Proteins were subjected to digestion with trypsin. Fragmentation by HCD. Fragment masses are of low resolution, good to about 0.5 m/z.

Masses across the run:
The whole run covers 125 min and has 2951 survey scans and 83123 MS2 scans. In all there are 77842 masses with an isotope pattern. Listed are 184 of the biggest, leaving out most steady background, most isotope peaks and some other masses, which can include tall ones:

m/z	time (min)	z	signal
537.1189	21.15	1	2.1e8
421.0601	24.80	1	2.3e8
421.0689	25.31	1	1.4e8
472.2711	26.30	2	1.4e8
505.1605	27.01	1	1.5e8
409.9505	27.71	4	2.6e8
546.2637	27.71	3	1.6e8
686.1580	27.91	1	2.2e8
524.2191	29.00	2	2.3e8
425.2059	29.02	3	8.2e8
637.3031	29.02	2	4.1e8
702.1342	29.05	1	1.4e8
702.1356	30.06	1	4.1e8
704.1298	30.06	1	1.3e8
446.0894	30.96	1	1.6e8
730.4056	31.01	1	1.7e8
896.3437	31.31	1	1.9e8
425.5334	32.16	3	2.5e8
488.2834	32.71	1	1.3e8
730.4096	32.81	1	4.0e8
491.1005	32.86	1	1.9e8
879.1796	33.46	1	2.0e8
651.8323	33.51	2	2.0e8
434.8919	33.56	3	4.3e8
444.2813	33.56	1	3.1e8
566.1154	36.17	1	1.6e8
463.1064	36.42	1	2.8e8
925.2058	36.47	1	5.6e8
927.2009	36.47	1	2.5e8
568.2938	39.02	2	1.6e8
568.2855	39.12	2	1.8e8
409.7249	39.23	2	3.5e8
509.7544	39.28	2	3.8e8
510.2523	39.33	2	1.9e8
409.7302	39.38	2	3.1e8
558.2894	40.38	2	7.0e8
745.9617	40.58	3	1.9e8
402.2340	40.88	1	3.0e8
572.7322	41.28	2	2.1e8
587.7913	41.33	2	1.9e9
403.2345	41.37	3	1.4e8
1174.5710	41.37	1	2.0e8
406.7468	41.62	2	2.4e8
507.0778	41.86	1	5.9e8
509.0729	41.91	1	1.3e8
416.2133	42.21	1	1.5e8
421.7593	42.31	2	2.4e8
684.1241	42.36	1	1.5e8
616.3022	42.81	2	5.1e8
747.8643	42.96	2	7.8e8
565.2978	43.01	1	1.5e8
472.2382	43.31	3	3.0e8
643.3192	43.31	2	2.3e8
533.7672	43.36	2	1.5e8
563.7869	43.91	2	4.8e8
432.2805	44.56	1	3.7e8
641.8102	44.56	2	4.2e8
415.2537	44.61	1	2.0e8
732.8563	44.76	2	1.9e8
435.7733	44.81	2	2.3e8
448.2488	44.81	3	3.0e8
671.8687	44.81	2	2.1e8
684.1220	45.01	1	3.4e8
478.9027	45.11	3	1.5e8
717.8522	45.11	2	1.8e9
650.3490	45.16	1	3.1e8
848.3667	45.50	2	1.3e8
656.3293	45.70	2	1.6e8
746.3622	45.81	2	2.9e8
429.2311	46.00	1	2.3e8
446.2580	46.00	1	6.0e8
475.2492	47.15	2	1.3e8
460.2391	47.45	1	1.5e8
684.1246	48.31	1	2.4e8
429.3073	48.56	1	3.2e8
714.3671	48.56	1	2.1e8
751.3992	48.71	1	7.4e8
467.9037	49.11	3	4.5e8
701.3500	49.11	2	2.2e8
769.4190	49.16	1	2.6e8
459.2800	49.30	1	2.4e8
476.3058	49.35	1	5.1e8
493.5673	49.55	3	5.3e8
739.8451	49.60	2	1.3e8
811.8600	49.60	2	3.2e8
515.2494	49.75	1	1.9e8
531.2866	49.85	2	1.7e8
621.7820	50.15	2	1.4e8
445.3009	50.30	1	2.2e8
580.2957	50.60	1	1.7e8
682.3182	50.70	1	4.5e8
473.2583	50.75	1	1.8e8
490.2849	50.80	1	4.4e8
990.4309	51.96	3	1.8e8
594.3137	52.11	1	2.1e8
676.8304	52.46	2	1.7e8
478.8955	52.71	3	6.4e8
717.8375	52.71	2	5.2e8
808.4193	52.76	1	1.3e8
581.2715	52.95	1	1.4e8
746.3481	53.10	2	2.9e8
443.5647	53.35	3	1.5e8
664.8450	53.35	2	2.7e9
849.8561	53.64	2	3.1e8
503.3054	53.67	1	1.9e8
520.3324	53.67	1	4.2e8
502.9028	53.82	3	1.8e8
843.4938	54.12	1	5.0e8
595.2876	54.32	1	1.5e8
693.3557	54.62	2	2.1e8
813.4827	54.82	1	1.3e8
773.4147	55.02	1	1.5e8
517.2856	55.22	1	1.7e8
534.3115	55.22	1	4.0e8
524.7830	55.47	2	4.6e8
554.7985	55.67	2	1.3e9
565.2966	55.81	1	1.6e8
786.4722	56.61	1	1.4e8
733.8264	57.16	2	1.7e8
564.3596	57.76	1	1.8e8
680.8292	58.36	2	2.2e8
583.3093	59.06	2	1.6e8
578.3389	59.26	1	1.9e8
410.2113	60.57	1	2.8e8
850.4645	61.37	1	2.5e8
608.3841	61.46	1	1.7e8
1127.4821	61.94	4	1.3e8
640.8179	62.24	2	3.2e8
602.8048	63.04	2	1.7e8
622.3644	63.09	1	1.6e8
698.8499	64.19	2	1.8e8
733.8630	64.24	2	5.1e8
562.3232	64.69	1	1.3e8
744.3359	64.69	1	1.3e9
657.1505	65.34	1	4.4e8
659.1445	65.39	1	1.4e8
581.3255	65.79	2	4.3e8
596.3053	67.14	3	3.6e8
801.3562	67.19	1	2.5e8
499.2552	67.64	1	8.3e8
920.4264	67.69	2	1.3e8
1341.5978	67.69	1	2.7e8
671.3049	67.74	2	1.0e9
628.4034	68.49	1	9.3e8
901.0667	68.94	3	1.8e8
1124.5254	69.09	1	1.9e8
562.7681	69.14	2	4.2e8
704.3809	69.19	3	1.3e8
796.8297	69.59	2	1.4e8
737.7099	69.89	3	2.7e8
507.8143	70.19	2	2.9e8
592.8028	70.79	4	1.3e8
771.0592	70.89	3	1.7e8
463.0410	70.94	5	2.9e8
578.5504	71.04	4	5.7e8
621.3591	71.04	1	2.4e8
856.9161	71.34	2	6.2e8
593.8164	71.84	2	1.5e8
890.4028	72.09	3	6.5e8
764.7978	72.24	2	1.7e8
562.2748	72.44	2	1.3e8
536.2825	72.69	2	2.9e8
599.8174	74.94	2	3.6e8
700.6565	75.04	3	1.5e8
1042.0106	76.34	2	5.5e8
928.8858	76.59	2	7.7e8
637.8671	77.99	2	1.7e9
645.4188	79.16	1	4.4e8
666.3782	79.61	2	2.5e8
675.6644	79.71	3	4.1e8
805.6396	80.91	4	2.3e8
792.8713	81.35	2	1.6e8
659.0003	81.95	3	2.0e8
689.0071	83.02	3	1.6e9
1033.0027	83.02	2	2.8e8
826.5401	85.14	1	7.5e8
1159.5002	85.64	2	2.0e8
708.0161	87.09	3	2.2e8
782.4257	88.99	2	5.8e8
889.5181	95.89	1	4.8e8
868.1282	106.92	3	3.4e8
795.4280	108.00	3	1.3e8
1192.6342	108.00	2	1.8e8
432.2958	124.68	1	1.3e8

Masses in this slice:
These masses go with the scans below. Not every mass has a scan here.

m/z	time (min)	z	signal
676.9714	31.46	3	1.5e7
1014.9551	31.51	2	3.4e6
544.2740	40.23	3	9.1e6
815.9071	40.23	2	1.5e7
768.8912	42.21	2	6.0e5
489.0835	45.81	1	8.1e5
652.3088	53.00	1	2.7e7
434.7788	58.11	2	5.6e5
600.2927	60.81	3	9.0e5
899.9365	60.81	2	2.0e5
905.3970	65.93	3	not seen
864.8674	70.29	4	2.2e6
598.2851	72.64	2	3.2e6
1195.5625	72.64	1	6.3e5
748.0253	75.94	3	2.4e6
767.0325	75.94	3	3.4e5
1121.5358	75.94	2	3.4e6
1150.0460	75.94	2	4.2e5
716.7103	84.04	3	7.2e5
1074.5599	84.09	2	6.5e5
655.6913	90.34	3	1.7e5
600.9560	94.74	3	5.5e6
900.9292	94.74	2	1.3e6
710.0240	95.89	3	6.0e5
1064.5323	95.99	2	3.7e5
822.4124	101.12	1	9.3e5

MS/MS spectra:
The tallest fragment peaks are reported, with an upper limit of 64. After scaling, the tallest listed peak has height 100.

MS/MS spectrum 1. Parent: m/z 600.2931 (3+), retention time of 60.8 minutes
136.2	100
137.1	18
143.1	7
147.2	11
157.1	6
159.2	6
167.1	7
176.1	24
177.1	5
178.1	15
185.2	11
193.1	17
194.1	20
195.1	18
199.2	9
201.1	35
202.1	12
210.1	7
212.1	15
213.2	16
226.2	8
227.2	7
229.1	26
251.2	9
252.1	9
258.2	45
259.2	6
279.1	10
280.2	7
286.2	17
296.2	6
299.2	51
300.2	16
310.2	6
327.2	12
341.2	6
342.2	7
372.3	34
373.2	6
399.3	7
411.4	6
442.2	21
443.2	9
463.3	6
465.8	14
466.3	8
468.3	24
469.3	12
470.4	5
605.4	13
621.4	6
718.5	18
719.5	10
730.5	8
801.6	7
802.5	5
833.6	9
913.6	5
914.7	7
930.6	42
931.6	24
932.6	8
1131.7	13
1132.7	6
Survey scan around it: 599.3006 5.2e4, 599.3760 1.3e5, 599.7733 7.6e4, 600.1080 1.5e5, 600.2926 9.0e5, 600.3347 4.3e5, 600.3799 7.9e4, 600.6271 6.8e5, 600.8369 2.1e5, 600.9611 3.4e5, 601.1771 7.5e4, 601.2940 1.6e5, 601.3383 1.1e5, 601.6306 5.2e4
Putative peptide: YYDLISNPDIHGTYK, probability 0.99
Peaks accounted for: 147.2: y1 +K; 310.2: y2 +Y; 411.4: y3 +T; 468.3: y4 +G; 605.4: y5 +H; 718.5: y6 +I; 833.6: y7 +D; 930.6: y8 +P; 465.8: y8 2+; 1131.7: y10 +SN; 327.2: b2 +YY; 442.2: b3 +D; 913.6: y8-NH3; 299.2: a2; 136.2: imm Y; 719.5: y6 isotope; 931.6: y8 isotope; 1132.7: y10 isotope

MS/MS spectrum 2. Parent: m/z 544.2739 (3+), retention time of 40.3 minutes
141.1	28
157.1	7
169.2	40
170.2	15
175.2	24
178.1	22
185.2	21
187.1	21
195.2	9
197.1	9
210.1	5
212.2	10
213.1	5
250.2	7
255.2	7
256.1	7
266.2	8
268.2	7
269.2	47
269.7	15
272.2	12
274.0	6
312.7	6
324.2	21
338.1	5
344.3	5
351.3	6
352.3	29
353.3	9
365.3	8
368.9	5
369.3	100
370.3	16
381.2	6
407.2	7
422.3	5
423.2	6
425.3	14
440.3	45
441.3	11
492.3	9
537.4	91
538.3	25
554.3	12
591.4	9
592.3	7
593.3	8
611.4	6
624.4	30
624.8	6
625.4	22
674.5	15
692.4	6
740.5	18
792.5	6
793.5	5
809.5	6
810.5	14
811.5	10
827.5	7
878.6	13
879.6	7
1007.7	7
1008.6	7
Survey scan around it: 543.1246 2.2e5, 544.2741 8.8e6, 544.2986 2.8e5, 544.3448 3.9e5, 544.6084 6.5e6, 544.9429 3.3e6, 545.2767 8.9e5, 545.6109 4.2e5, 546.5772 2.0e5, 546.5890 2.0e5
Putative peptide: VPAPPETEGESPAPPR, probability 0.99
Peaks accounted for: 175.2: y1 +R; 272.2: y2 +P; 369.3: y3 +P; 185.2: y3 2+; 440.3: y4 +A; 537.4: y5 +P; 269.2: y5 2+; 624.4: y6 +S; 810.5: y8 +GE; 197.1: b2 +VP; 268.2: b3 +A; 365.3: b4 +P; 591.4: b6 +PE; 692.4: b7 +T; 878.6: b9 +EG; 1007.7: b10 +E; 157.1: y1-H2O; 255.2: y2-NH3; 351.3: y3-H2O; 352.3: y3-NH3; 422.3: y4-H2O; 792.5: y8-H2O; 624.8: y12-H2O 2+; 250.2: b3-H2O; 169.2: a2; 353.3: y3-NH3 isotope; 370.3: y3 isotope; 441.3: y4 isotope; 538.3: y5 isotope; 879.6: b9 isotope

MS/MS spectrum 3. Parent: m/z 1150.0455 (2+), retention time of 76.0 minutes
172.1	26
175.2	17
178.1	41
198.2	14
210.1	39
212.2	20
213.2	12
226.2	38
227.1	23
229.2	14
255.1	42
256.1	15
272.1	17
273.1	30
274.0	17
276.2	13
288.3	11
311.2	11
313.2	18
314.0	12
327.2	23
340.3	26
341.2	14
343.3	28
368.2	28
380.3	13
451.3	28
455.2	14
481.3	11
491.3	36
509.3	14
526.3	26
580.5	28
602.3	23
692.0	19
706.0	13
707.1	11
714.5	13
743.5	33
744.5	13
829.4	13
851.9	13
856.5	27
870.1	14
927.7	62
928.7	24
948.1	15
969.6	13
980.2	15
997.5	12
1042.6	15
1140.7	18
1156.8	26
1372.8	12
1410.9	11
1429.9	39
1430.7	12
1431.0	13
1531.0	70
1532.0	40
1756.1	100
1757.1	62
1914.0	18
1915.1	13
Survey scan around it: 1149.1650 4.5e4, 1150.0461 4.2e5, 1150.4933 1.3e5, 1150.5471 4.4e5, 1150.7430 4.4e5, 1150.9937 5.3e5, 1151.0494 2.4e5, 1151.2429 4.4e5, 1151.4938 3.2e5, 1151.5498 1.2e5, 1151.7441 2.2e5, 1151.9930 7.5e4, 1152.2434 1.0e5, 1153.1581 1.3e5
Putative peptide: (+57.02)-GGTLGTPQTGSENDALYEYLR, probability 0.60; alternatively other, probability 0.40
Peaks accounted for: 175.2: y1 +R; 288.3: y2 +L; 451.3: y3 +Y; 580.5: y4 +E; 743.5: y5 +Y; 856.5: y6 +L; 1042.6: y8 +DA; 1156.8: y9 +N; 1429.9: y12 +GSE; 1531.0: y13 +T; 1756.1: y15 +PQ; 1914.0: y17 +GT; 172.1: b2 +(+57.02)-GG; 273.1: b3 +T; 255.1: b3-H2O; 368.2: b4-H2O; 526.3: b6-H2O; 997.5: b11-NH3; 927.7: y7 or b10; 1372.8: y11 or b14; 744.5: y5 isotope; 1532.0: y13 isotope; 1757.1: y15 isotope; 1915.1: y17 isotope

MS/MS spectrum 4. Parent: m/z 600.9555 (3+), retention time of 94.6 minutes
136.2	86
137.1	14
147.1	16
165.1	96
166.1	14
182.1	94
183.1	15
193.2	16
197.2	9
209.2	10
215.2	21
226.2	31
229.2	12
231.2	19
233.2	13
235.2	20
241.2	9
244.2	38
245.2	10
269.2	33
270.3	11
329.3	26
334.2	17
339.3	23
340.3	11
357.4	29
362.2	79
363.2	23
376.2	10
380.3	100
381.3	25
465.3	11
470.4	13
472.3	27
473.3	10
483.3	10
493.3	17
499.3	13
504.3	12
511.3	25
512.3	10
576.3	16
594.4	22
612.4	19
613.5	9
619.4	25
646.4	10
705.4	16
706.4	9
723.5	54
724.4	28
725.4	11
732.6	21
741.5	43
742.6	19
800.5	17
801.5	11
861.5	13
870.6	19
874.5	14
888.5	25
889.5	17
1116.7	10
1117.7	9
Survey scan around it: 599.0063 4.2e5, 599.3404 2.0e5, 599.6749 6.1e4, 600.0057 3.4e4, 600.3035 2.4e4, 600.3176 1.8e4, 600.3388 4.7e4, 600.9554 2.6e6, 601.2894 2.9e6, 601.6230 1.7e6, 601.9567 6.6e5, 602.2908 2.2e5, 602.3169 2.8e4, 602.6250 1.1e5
Putative peptide: EIHMTEFLDKLDFY, probability 0.99
Peaks accounted for: 182.1: y1 +Y; 329.3: y2 +F; 800.5: y6; 380.3: b3 +EIH; 511.3: b4 +M; 612.4: b5 +T; 741.5: b6 +E; 888.5: b7 +F; 1116.7: b9 +LD; 493.3: b4-H2O; 594.4: b5-H2O; 723.5: b6-H2O; 215.2: a2; 483.3: a4; 362.2: b3-H2O or b6-H2O 2+; 136.2: imm Y; 381.3: b3 isotope; 512.3: b4 isotope; 613.5: b5 isotope; 724.4: b6-H2O isotope; 742.6: b6 isotope; 801.5: y6 isotope; 889.5: b7 isotope

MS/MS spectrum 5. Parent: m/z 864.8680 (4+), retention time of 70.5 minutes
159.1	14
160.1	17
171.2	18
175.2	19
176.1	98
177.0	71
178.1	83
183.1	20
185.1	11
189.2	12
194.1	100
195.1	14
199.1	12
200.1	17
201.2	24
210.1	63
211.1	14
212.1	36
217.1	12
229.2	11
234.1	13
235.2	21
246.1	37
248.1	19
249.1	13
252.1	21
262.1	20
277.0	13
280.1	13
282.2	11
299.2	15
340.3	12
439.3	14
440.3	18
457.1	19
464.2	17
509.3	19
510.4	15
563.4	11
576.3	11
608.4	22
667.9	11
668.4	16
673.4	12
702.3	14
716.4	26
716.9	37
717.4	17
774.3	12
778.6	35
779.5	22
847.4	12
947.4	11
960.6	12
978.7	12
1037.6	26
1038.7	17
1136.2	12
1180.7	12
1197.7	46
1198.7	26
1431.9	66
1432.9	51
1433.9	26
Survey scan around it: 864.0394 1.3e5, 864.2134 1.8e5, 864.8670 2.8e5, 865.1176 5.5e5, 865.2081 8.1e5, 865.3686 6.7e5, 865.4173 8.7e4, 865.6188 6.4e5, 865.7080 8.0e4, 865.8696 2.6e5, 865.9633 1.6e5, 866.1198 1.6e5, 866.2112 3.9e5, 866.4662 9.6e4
Putative peptide: EVEC(+57.02)TTYSEIC(+57.02)TM(+15.99)EYIPHC(+57.02)GSDGIVYGNR, probability 0.90
Peaks accounted for: 175.2: y1 +R; 509.3: y4 +YGN; 608.4: y5 +V; 778.6: y7 +GI; 1037.6: y10 +GSD; 1197.7: y11 +C(+57.02); 667.9: y12 2+ +H; 1431.9: y13 +P; 716.4: y13 2+; 229.2: b2 +EV; 340.3: b3-H2O; 702.3: b6-H2O; 201.2: a2; 779.5: y7 isotope; 1038.7: y10 isotope; 1198.7: y11 isotope; 1432.9: y13 isotope

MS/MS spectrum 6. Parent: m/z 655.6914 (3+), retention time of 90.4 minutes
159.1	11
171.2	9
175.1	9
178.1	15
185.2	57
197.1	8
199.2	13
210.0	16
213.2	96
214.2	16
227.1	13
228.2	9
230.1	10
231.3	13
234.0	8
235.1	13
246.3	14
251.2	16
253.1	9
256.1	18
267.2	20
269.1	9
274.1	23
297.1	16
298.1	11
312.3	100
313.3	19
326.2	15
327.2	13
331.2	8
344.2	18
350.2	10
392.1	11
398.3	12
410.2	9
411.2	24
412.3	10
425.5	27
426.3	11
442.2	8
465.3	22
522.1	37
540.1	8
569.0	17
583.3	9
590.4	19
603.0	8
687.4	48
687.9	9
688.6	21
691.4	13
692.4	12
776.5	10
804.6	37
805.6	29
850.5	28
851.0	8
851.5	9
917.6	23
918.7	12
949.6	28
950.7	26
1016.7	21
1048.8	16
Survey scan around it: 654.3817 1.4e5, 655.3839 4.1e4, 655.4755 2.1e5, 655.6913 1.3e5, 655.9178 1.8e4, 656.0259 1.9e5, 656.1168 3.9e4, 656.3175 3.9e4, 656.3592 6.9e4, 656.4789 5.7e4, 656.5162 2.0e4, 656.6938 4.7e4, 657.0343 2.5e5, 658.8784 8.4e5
Putative peptide: LGLAAPQAQVVLHQ(+0.98)PEHR, probability 0.70; alternatively AAALAHREEESLSVPTKR, probability 0.10; alternatively other, probability 0.20
Peaks accounted for under the best match: 175.1: y1 +R; 312.3: y2 +H; 804.6: y6; 917.6: y7 +L; 1016.7: y8 +V; 171.2: b2 +LG; 850.5: b9; 949.6: b10 +V; 1048.8: b11 +V; 918.7: y7 isotope

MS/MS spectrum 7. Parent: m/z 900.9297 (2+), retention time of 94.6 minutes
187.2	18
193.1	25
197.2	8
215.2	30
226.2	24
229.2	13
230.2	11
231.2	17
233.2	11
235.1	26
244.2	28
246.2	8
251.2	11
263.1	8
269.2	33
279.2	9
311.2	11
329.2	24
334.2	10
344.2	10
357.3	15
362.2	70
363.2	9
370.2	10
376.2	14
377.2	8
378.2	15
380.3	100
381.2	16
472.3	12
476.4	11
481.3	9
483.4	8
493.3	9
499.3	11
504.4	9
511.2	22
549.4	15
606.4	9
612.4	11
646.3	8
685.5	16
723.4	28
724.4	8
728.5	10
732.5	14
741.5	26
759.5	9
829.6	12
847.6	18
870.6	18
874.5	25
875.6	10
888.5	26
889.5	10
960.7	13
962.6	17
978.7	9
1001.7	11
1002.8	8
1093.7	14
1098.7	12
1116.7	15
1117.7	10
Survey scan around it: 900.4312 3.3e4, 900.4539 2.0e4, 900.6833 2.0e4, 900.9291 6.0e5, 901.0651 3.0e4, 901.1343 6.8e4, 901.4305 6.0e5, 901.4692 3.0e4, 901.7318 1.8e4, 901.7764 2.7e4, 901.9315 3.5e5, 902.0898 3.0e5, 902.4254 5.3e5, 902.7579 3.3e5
The same neutral mass as scan 4, at another charge and at about the same time. Recurring here: scan 4's b3, b4, b5, b6, b7, b9 and y2.
Putative peptide: EIHMTEFLDKLDFY, probability 0.99
Peaks accounted for: 329.2: y2 +FY; 685.5: y5 +KLD; 380.3: b3 +EIH; 511.2: b4 +M; 612.4: b5 +T; 741.5: b6 +E; 888.5: b7 +F; 1001.7: b8 +L; 1116.7: b9 +D; 311.2: y2-H2O; 362.2: b3-H2O; 493.3: b4-H2O; 723.4: b6-H2O; 1098.7: b9-H2O; 215.2: a2; 483.4: a4; 363.2: b3-H2O isotope; 381.2: b3 isotope; 724.4: b6-H2O isotope; 889.5: b7 isotope; 1002.8: b8 isotope; 1117.7: b9 isotope

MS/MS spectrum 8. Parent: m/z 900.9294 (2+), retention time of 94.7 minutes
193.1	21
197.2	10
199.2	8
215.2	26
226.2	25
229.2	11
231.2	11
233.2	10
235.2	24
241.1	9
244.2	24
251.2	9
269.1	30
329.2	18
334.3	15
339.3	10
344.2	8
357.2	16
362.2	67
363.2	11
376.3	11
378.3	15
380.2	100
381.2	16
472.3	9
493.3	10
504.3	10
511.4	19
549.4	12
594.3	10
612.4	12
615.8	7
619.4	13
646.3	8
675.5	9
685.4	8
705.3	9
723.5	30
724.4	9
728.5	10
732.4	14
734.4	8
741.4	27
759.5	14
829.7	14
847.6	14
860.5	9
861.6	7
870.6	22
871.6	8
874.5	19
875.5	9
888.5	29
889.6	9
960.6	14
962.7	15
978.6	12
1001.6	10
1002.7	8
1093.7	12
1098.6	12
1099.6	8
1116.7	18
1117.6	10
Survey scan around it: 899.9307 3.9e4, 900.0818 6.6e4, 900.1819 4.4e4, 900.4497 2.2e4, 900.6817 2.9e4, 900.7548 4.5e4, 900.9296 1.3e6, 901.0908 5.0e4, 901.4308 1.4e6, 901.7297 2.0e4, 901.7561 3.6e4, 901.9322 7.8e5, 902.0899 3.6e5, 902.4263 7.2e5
The same neutral mass as scan 4, in a different charge state and at about the same time. Recurring here: scan 4's b3, b4, b5, b6, b7, b9 and y2.
Putative peptide: EIHMTEFLDKLDFY, probability 0.99
Peaks accounted for: 329.2: y2 +FY; 685.4: y5 +KLD; 380.2: b3 +EIH; 511.4: b4 +M; 612.4: b5 +T; 741.4: b6 +E; 888.5: b7 +F; 1001.6: b8 +L; 1116.7: b9 +D; 362.2: b3-H2O; 493.3: b4-H2O; 594.3: b5-H2O; 723.5: b6-H2O; 870.6: b7-H2O; 1098.6: b9-H2O; 215.2: a2; 860.5: a7; 363.2: b3-H2O isotope; 381.2: b3 isotope; 724.4: b6-H2O isotope; 871.6: b7-H2O isotope; 889.6: b7 isotope; 1117.6: b9 isotope

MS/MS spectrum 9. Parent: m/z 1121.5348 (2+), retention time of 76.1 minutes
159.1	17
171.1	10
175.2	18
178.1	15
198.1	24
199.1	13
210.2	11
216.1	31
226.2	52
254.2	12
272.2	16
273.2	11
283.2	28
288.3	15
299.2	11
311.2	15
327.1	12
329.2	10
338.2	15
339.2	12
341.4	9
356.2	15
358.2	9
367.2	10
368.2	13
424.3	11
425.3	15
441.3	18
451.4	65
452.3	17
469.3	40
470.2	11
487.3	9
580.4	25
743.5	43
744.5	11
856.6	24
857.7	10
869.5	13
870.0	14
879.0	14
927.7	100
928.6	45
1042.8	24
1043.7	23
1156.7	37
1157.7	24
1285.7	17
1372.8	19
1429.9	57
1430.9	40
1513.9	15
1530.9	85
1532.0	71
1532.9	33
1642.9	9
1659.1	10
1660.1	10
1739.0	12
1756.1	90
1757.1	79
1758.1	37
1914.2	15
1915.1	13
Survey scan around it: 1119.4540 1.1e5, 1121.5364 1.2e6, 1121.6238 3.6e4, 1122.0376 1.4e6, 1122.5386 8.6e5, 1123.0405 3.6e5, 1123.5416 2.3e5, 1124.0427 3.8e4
Putative peptide: GGTLGTPQTGSENDALYEYLR, probability 0.99
Peaks accounted for: 175.2: y1 +R; 288.3: y2 +L; 451.4: y3 +Y; 580.4: y4 +E; 743.5: y5 +Y; 856.6: y6 +L; 927.7: y7 +A; 1042.8: y8 +D; 1156.7: y9 +N; 1285.7: y10 +E; 1372.8: y11 +S; 1429.9: y12 +G; 1530.9: y13 +T; 1659.1: y14 +Q; 1756.1: y15 +P; 1914.2: y17 +GT; 216.1: b3 +GGT; 329.2: b4 +L; 487.3: b6 +GT; 1513.9: y13-NH3; 1739.0: y15-NH3; 198.1: b3-H2O; 311.2: b4-H2O; 368.2: b5-H2O; 469.3: b6-H2O; 358.2: a5; 452.3: y3 isotope; 470.2: b6-H2O isotope; 744.5: y5 isotope; 857.7: y6 isotope; 928.6: y7 isotope; 1157.7: y9 isotope; 1430.9: y12 isotope; 1532.0: y13 isotope; 1660.1: y14 isotope; 1757.1: y15 isotope; 1915.1: y17 isotope

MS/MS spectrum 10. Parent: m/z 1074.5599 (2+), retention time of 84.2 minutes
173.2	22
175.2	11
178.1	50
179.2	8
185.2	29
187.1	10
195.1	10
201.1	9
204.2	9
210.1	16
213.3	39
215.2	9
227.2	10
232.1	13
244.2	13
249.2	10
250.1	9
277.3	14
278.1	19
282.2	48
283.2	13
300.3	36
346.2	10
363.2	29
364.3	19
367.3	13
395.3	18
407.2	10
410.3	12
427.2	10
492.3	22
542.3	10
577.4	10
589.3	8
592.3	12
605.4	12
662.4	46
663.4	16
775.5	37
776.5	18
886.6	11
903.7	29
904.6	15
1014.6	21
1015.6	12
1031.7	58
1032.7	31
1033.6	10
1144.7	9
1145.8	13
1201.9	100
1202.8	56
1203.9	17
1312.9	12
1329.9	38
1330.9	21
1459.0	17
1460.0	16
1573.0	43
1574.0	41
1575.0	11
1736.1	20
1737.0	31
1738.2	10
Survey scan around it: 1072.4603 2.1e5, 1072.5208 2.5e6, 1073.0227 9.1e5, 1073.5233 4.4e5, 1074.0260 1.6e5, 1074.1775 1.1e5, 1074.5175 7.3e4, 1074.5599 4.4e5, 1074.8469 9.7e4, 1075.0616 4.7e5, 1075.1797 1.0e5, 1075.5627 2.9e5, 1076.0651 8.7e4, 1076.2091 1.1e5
Putative peptide: LVSIYNEQGIQQIGLEMGR, probability 0.99
Peaks accounted for: 175.2: y1 +R; 232.1: y2 +G; 363.2: y3 +M; 492.3: y4 +E; 605.4: y5 +L; 662.4: y6 +G; 775.5: y7 +I; 903.7: y8 +Q; 1031.7: y9 +Q; 1144.7: y10 +I; 1201.9: y11 +G; 1329.9: y12 +Q; 1459.0: y13 +E; 1573.0: y14 +N; 1736.1: y15 +Y; 213.3: b2 +LV; 300.3: b3 +S; 215.2: y2-NH3; 886.6: y8-NH3; 1014.6: y9-NH3; 1312.9: y12-NH3; 195.1: b2-H2O; 282.2: b3-H2O; 395.3: b4-H2O; 185.2: a2; 663.4: y6 isotope; 776.5: y7 isotope; 904.6: y8 isotope; 1015.6: y9-NH3 isotope; 1032.7: y9 isotope; 1202.8: y11 isotope; 1330.9: y12 isotope; 1460.0: y13 isotope; 1574.0: y14 isotope

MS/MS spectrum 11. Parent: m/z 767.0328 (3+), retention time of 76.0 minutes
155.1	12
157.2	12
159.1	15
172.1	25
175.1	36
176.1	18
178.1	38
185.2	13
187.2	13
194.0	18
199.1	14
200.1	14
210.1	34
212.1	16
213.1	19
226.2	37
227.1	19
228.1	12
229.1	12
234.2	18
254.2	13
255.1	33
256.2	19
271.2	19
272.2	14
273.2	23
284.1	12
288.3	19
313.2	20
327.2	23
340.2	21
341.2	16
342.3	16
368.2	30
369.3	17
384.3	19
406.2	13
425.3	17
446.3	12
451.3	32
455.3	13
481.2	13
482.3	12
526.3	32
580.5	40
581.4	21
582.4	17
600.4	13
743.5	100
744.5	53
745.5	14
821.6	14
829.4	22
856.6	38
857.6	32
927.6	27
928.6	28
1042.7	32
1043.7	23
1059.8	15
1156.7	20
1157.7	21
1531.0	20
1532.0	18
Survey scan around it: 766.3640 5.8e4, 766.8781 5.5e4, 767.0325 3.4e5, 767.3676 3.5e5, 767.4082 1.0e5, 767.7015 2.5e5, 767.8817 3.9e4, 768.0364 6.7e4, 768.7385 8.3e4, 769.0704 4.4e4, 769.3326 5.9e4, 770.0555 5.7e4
Compared with scan 9, this peptide measures about 57.02 Da heavier. The peaks in common include scan 9's y3, y4, y5, y6, y7, y8, y9 and y13. Moved by the same mass: that scan's b3 to 273.2.
Putative peptide: (+57.02)-GGTLGTPQTGSENDALYEYLR, probability 0.70; alternatively other, probability 0.30
Peaks accounted for: 175.1: y1 +R; 288.3: y2 +L; 451.3: y3 +Y; 226.2: y3 2+; 580.5: y4 +E; 743.5: y5 +Y; 856.6: y6 +L; 927.6: y7 +A; 1042.7: y8 +D; 1156.7: y9 +N; 1531.0: y13; 172.1: b2 +(+57.02)-GG; 273.2: b3 +T; 157.2: y1-H2O; 368.2: b4-H2O; 425.3: b5-H2O; 744.5: y5 isotope; 1043.7: y8 isotope; 1532.0: y13 isotope

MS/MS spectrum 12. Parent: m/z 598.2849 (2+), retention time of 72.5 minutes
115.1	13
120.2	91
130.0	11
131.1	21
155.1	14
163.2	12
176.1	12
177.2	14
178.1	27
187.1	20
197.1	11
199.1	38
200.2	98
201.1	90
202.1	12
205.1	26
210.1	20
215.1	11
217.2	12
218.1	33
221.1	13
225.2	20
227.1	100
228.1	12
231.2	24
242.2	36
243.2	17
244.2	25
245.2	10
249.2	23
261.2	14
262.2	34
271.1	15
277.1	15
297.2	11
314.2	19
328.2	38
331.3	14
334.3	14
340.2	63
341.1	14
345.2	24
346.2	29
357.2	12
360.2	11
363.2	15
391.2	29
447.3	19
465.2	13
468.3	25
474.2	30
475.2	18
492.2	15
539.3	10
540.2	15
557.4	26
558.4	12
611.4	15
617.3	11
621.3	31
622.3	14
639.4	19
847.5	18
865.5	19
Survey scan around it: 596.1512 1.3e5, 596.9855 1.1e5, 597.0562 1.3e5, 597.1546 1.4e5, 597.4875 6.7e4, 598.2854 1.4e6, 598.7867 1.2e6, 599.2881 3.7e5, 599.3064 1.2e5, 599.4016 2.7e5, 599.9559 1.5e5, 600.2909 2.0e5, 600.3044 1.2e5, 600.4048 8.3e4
Putative peptide: FGGEFTPELQA, probability 0.98
Peaks accounted for: 218.1: y2 +QA; 331.3: y3 +L; 557.4: y5 +PE; 205.1: b2 +FG; 262.2: b3 +G; 391.2: b4 +E; 639.4: b6 +FT; 865.5: b8 +PE; 200.2: y2-H2O; 314.2: y3-NH3; 187.1: b2-H2O; 244.2: b3-H2O; 621.3: b6-H2O; 847.5: b8-H2O; 177.2: a2; 363.2: a4; 558.4: y5 isotope; 622.3: b6-H2O isotope

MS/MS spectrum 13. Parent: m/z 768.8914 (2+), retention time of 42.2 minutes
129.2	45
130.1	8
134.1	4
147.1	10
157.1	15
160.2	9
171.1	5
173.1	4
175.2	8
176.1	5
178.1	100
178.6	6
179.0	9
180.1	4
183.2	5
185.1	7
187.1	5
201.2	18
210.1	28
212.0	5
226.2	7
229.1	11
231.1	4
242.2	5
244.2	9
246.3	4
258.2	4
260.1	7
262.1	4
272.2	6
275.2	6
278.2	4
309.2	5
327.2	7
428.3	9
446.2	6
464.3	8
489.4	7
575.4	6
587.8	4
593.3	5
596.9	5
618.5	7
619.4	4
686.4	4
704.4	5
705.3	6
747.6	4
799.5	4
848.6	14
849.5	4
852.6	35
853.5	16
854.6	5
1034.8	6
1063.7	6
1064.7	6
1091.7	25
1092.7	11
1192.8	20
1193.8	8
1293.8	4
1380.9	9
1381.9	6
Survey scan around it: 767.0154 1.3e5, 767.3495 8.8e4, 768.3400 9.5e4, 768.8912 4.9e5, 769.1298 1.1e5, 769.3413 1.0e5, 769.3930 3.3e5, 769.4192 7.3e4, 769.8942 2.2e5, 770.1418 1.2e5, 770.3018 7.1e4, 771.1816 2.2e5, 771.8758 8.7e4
Putative peptide: (+43.01)-ISTTGGETEETLKK, probability 0.90
Peaks accounted for: 147.1: y1 +K; 275.2: y2 +K; 618.5: y5 +ETL; 747.6: y6 +E; 848.6: y7 +T; 1034.8: y9 +GE; 1091.7: y10 +G; 1192.8: y11 +T; 596.9: y11 2+; 1293.8: y12 +T; 1380.9: y13 +S; 157.1: b1 +(+43.01)-I; 244.2: b2 +S; 446.2: b4 +TT; 226.2: b2-H2O; 327.2: b3-H2O; 428.3: b4-H2O; 129.2: a1; 619.4: y5 isotope; 849.5: y7 isotope; 1092.7: y10 isotope; 1193.8: y11 isotope; 1381.9: y13 isotope

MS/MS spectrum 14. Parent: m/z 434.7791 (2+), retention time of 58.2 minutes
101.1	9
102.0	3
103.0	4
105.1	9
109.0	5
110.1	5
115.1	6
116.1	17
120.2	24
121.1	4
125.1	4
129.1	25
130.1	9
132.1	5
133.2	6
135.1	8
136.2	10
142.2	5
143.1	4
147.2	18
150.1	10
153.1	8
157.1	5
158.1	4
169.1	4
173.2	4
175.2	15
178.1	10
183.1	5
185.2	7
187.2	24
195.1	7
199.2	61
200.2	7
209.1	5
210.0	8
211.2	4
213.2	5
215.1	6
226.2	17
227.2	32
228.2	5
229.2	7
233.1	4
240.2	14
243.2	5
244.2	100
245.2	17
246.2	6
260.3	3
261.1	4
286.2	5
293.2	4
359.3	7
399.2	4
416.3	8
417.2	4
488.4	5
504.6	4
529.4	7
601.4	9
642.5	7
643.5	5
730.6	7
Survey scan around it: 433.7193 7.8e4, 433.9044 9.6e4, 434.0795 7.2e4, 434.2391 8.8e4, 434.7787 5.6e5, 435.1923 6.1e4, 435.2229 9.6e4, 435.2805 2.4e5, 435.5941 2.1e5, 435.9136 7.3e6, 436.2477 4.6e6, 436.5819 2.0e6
Putative peptide: LLIIGDPK, probability 0.99
Peaks accounted for: 147.2: y1 +K; 244.2: y2 +P; 359.3: y3 +D; 416.3: y4 +G; 529.4: y5 +I; 642.5: y6 +I; 227.2: b2 +LL; 129.1: y1-H2O; 226.2: y2-H2O; 399.2: y4-NH3; 199.2: a2

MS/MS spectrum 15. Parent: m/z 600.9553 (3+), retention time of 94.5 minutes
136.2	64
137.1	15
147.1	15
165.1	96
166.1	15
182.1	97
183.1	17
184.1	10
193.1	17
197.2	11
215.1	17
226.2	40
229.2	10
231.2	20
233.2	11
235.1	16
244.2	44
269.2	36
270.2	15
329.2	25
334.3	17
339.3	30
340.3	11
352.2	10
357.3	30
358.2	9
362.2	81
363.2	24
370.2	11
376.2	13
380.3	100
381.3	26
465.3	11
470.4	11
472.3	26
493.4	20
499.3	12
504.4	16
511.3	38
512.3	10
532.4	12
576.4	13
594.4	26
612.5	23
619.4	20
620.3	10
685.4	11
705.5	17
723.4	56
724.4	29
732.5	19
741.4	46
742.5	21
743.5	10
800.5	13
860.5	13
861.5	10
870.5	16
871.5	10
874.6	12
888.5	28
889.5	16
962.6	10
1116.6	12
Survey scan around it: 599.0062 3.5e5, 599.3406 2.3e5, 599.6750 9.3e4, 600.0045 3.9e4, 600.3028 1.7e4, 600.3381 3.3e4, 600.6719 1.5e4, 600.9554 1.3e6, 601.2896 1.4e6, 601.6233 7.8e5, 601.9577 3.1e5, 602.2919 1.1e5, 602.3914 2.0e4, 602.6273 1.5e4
The same neutral mass as scan 8, in a different charge state and at about the same time. Recurring here: scan 8's b3, b4, b5, b6, b7, b9, y2 and y5.
Putative peptide: EIHMTEFLDKLDFY, probability 0.99
Peaks accounted for: 182.1: y1 +Y; 329.2: y2 +F; 685.4: y5 +KLD; 800.5: y6 +D; 380.3: b3 +EIH; 511.3: b4 +M; 612.5: b5 +T; 741.4: b6 +E; 888.5: b7 +F; 1116.6: b9 +LD; 362.2: b3-H2O; 493.4: b4-H2O; 594.4: b5-H2O; 723.4: b6-H2O; 870.5: b7-H2O; 215.1: a2; 352.2: a3; 136.2: imm Y; 363.2: b3-H2O isotope; 381.3: b3 isotope; 512.3: b4 isotope; 724.4: b6-H2O isotope; 742.5: b6 isotope; 871.5: b7-H2O isotope; 889.5: b7 isotope

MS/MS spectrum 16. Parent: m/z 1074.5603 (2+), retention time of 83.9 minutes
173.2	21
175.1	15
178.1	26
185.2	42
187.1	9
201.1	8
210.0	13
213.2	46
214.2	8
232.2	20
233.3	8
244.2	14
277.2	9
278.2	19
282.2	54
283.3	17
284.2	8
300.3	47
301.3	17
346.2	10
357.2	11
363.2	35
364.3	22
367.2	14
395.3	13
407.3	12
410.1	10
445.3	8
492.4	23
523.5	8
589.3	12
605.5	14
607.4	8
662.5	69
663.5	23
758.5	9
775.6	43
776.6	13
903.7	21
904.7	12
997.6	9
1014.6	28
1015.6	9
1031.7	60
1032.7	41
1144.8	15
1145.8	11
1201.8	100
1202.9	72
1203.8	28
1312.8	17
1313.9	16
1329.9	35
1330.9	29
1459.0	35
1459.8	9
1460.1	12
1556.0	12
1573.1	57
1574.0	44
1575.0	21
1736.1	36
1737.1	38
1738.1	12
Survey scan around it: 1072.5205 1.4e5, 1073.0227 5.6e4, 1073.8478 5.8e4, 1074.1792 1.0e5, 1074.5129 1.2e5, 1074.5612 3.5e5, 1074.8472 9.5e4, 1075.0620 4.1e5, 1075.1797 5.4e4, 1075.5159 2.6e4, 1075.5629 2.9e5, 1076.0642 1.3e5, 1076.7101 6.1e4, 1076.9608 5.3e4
Same precursor as scan 10 and at about the same time. Recurring here: scan 10's y8, y9, y10, y11, y12, y13, y14 and y15.
Putative peptide: LVSIYNEQGIQQIGLEMGR, probability 0.99
Peaks accounted for: 175.1: y1 +R; 232.2: y2 +G; 363.2: y3 +M; 492.4: y4 +E; 605.5: y5 +L; 662.5: y6 +G; 775.6: y7 +I; 903.7: y8 +Q; 1031.7: y9 +Q; 1144.8: y10 +I; 1201.8: y11 +G; 1329.9: y12 +Q; 1459.0: y13 +E; 1573.1: y14 +N; 1736.1: y15 +Y; 213.2: b2 +LV; 300.3: b3 +S; 758.5: y7-NH3; 1014.6: y9-NH3; 1312.8: y12-NH3; 1556.0: y14-NH3; 282.2: b3-H2O; 395.3: b4-H2O; 185.2: a2; 663.5: y6 isotope; 776.6: y7 isotope; 904.7: y8 isotope; 1015.6: y9-NH3 isotope; 1032.7: y9 isotope; 1145.8: y10 isotope; 1202.9: y11 isotope; 1313.9: y12-NH3 isotope; 1330.9: y12 isotope; 1574.0: y14 isotope; 1737.1: y15 isotope

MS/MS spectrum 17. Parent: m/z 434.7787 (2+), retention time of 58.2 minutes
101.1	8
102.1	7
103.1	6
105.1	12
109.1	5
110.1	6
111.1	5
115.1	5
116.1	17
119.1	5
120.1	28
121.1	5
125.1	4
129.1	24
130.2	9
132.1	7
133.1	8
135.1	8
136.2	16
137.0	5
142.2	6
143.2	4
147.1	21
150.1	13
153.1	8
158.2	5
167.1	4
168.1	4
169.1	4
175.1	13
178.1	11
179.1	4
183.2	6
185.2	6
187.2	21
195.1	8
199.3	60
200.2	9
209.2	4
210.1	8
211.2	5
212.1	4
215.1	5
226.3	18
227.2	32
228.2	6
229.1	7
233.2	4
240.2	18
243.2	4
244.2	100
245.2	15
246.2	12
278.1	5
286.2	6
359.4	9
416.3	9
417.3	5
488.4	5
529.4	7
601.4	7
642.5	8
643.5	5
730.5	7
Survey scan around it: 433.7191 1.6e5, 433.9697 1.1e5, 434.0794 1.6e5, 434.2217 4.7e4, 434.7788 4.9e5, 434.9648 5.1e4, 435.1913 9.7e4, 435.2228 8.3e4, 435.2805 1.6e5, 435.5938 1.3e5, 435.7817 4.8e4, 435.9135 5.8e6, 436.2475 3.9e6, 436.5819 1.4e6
Same precursor as scan 14 and at about the same time. The peaks in common include scan 14's b2, y1, y2, y3, y4, y5 and y6.
Putative peptide: LLIIGDPK, probability 0.99
Peaks accounted for: 147.1: y1 +K; 244.2: y2 +P; 359.4: y3 +D; 416.3: y4 +G; 529.4: y5 +I; 642.5: y6 +I; 227.2: b2 +LL; 129.1: y1-H2O; 226.3: y2-H2O; 199.3: a2

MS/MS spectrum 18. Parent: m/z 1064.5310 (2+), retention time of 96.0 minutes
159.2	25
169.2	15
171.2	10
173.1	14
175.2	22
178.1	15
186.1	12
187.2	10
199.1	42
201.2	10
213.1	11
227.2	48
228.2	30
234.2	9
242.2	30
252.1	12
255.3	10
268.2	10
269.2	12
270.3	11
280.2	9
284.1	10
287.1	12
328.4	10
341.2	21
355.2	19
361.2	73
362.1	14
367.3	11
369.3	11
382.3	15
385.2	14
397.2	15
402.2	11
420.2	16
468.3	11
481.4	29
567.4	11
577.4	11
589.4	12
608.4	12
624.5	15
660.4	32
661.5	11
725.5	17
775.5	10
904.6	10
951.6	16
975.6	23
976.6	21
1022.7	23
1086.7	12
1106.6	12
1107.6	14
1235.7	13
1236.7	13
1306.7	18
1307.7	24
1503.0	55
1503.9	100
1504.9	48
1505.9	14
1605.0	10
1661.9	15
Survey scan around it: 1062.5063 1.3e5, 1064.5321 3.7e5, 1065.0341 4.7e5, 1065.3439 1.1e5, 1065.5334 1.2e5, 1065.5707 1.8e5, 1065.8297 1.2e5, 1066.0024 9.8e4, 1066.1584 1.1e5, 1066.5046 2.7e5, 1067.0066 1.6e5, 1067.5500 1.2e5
Putative peptide: ILLQGTPVAEMAEDAIDGER, probability 0.98
Peaks accounted for: 175.2: y1 +R; 361.2: y3 +GE; 589.4: y5 +ID; 660.4: y6 +A; 775.5: y7 +D; 904.6: y8 +E; 975.6: y9 +A; 1106.6: y10 +M; 1235.7: y11 +E; 1306.7: y12 +A; 1503.0: y14 +PV; 951.6: y18 2+; 227.2: b2 +IL; 468.3: b4 +LQ; 1022.7: b10; 287.1: y2-NH3; 608.4: b6-H2O; 199.1: a2; 362.1: y3 isotope; 661.5: y6 isotope

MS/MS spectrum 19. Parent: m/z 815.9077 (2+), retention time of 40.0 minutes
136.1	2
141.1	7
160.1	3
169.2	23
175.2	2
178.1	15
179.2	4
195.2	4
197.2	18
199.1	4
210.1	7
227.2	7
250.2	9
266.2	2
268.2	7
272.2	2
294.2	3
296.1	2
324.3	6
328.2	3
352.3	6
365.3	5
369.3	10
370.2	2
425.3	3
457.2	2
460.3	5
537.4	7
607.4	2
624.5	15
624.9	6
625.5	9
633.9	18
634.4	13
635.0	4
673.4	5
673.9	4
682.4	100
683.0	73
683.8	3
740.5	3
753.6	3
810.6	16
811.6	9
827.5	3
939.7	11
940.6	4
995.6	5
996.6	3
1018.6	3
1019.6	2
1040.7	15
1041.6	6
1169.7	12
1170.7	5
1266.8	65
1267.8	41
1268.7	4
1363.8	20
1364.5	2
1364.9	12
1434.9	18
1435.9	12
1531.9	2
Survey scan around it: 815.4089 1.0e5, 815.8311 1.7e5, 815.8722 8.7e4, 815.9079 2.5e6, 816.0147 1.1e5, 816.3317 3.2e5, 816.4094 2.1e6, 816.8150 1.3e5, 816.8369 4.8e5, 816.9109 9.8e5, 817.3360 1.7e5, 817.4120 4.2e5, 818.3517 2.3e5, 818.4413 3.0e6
Same neutral mass as scan 2, in a different charge state and at about the same time. Shared peaks include that scan's b3, b4, y1, y2, y3, y5, y6 and y8.
Putative peptide: VPAPPETEGESPAPPR, probability 0.99
Peaks accounted for: 175.2: y1 +R; 272.2: y2 +P; 369.3: y3 +P; 537.4: y5 +PA; 624.5: y6 +S; 753.6: y7 +E; 810.6: y8 +G; 939.7: y9 +E; 1040.7: y10 +T; 1169.7: y11 +E; 1266.8: y12 +P; 633.9: y12 2+; 1363.8: y13 +P; 682.4: y13 2+; 1434.9: y14 +A; 1531.9: y15 +P; 197.2: b2 +VP; 268.2: b3 +A; 365.3: b4 +P; 352.3: y3-NH3; 607.4: y6-NH3; 250.2: b3-H2O; 169.2: a2; 370.2: y3 isotope; 811.6: y8 isotope; 940.6: y9 isotope; 1041.6: y10 isotope; 1170.7: y11 isotope; 1267.8: y12 isotope; 1435.9: y14 isotope

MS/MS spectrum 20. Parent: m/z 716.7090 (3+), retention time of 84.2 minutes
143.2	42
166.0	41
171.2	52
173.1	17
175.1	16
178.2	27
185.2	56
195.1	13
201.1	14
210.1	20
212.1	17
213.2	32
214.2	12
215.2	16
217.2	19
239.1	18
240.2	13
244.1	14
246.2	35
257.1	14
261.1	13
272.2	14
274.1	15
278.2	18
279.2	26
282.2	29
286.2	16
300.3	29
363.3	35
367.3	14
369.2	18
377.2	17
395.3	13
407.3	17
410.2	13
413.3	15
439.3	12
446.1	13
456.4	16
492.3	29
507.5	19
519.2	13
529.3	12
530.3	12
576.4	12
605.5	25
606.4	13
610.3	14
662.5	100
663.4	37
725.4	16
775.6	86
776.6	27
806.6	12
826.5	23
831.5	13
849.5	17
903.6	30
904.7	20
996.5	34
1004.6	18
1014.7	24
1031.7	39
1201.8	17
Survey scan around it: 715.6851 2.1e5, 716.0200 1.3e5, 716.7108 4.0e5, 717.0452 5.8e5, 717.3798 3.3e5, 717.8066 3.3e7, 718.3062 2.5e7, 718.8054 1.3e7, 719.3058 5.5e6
Same neutral mass as scan 10, in a different charge state and at about the same time. The peaks in common include that scan's y3, y4, y5, y6, y7, y8, y9 and y11.
Putative peptide: LVSIYNEQGIQQIGLEMGR, probability 0.99
Peaks accounted for: 175.1: y1 +R; 363.3: y3 +MG; 492.3: y4 +E; 605.5: y5 +L; 662.5: y6 +G; 775.6: y7 +I; 903.6: y8 +Q; 1031.7: y9 +Q; 1201.8: y11 +GI; 213.2: b2 +LV; 300.3: b3 +S; 413.3: b4 +I; 576.4: b5 +Y; 1004.6: b9; 1014.7: y9-NH3; 185.2: a2; 663.4: y6 isotope; 776.6: y7 isotope; 904.7: y8 isotope

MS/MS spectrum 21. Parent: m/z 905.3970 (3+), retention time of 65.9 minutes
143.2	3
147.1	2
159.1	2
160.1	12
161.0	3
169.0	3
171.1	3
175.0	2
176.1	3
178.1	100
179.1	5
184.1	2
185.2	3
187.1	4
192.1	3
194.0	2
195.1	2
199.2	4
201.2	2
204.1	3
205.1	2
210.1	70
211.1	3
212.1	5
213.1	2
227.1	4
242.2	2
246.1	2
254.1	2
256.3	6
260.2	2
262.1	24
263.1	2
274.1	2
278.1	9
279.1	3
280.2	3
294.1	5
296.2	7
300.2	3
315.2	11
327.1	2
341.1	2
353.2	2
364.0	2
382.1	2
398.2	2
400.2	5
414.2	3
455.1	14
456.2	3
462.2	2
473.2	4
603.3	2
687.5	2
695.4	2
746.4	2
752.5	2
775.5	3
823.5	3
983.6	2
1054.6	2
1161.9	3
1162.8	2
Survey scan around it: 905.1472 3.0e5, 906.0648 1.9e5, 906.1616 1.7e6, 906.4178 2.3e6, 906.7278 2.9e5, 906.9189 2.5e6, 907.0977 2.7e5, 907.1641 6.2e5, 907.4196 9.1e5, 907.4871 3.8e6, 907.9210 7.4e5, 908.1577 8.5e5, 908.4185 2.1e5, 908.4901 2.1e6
Putative peptide: AESGPDLRYEMTC(+57.02)GGVGGGGGGGGGGGTSR isolated at M+1, probability 0.40; alternatively other, probability 0.60
Peaks accounted for: 262.1: y2 +SR; 296.2: y7 2+; 353.2: y9 2+ +GG; 201.2: b2 +AE; 260.2: a3

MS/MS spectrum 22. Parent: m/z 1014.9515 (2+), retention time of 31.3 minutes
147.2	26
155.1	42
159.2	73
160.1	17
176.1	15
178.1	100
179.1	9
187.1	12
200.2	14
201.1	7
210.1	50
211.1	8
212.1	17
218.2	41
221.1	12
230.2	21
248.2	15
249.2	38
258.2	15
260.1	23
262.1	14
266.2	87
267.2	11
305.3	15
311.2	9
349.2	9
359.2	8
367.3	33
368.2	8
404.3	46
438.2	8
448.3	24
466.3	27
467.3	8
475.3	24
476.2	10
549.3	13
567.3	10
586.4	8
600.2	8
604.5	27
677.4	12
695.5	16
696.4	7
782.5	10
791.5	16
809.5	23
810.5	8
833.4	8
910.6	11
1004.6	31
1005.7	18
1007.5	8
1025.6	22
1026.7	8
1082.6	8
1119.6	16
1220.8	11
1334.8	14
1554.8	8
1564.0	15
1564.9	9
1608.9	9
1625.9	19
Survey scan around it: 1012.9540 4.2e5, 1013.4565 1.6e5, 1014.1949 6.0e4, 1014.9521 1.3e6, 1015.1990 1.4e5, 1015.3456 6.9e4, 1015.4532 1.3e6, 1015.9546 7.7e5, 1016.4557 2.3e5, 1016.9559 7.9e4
Putative peptide: HQTVTQNTN(+0.98)GNNDEAWAK, probability 0.98
Peaks accounted for: 147.2: y1 +K; 218.2: y2 +A; 404.3: y3 +W; 475.3: y4 +A; 604.5: y5 +E; 833.4: y7 +ND; 1004.6: y9 +GN; 1119.6: y10 +N(+0.98); 1334.8: y12 +NT; 782.5: y14 2+ +TQ; 266.2: b2 +HQ; 367.3: b3 +T; 466.3: b4 +V; 567.3: b5 +T; 695.5: b6 +Q; 809.5: b7 +N; 910.6: b8 +T; 1025.6: b9 +N(+0.98); 1082.6: b10 +G; 1554.8: b14; 1625.9: b15 +A; 200.2: y2-H2O; 586.4: y5-H2O; 248.2: b2-H2O; 249.2: b2-NH3; 349.2: b3-H2O; 448.3: b4-H2O; 549.3: b5-H2O; 677.4: b6-H2O; 791.5: b7-H2O; 1007.5: b9-H2O; 438.2: a4; 159.2: imm W; 368.2: b3 isotope; 467.3: b4 isotope; 476.2: y4 isotope; 696.4: b6 isotope; 810.5: b7 isotope; 1005.7: y9 isotope; 1026.7: b9 isotope

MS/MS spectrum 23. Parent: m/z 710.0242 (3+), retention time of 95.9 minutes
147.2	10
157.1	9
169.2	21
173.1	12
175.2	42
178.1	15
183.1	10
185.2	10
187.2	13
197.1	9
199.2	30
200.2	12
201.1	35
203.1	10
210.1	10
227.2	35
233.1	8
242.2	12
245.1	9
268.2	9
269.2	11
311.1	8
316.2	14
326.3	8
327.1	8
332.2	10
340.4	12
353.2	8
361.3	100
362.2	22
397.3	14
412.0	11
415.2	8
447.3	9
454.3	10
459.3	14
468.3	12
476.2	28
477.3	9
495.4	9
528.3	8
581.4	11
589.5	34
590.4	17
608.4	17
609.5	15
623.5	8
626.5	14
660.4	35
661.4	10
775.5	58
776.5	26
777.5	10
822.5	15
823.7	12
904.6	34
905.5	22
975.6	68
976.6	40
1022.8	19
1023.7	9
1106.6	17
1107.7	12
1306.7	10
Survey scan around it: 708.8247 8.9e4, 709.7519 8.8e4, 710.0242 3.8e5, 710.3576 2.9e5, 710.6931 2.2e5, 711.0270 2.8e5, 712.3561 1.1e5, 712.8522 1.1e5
The same neutral mass as scan 18, at another charge and at about the same time. Shared peaks include scan 18's y3, y5, y6, y7, y8, y9, y10 and y12.
Putative peptide: ILLQGTPVAEMAEDAIDGER, probability 0.99
Peaks accounted for: 175.2: y1 +R; 361.3: y3 +GE; 476.2: y4 +D; 589.5: y5 +I; 660.4: y6 +A; 775.5: y7 +D; 904.6: y8 +E; 975.6: y9 +A; 1106.6: y10 +M; 1306.7: y12 +AE; 227.2: b2 +IL; 340.4: b3 +L; 468.3: b4 +Q; 626.5: b6 +GT; 822.5: b8 +PV; 1022.8: b10 +AE; 157.1: y1-H2O; 459.3: y4-NH3; 608.4: b6-H2O; 199.2: a2; 362.2: y3 isotope; 477.3: y4 isotope; 590.4: y5 isotope; 661.4: y6 isotope; 776.5: y7 isotope; 905.5: y8 isotope; 976.6: y9 isotope; 1023.7: b10 isotope; 1107.7: y10 isotope

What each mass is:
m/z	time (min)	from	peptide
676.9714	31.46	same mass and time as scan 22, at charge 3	HQTVTQNTN(+0.98)GNNDEAWAK
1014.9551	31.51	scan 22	HQTVTQNTN(+0.98)GNNDEAWAK
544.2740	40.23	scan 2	VPAPPETEGESPAPPR
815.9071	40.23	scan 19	VPAPPETEGESPAPPR
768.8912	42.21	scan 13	(+43.01)-ISTTGGETEETLKK
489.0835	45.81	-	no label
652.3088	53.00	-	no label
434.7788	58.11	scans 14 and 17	LLIIGDPK
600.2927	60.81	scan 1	YYDLISNPDIHGTYK
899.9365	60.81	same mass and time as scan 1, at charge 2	YYDLISNPDIHGTYK
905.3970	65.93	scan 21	AESGPDLRYEMTC(+57.02)GGVGGGGGGGGGGGTSR isolated at M+1 (only a guess)
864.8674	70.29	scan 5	EVEC(+57.02)TTYSEIC(+57.02)TM(+15.99)EYIPHC(+57.02)GSDGIVYGNR
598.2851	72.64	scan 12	FGGEFTPELQA
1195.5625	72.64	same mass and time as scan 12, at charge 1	FGGEFTPELQA
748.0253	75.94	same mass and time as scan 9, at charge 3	GGTLGTPQTGSENDALYEYLR
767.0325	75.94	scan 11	(+57.02)-GGTLGTPQTGSENDALYEYLR (uncertain)
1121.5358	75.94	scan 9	GGTLGTPQTGSENDALYEYLR
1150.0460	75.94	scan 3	(+57.02)-GGTLGTPQTGSENDALYEYLR (uncertain)
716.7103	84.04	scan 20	LVSIYNEQGIQQIGLEMGR
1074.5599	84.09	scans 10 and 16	LVSIYNEQGIQQIGLEMGR
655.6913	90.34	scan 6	LGLAAPQAQVVLHQ(+0.98)PEHR (uncertain)
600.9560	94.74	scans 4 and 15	EIHMTEFLDKLDFY
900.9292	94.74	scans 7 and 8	EIHMTEFLDKLDFY
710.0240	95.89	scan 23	ILLQGTPVAEMAEDAIDGER
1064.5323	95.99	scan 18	ILLQGTPVAEMAEDAIDGER
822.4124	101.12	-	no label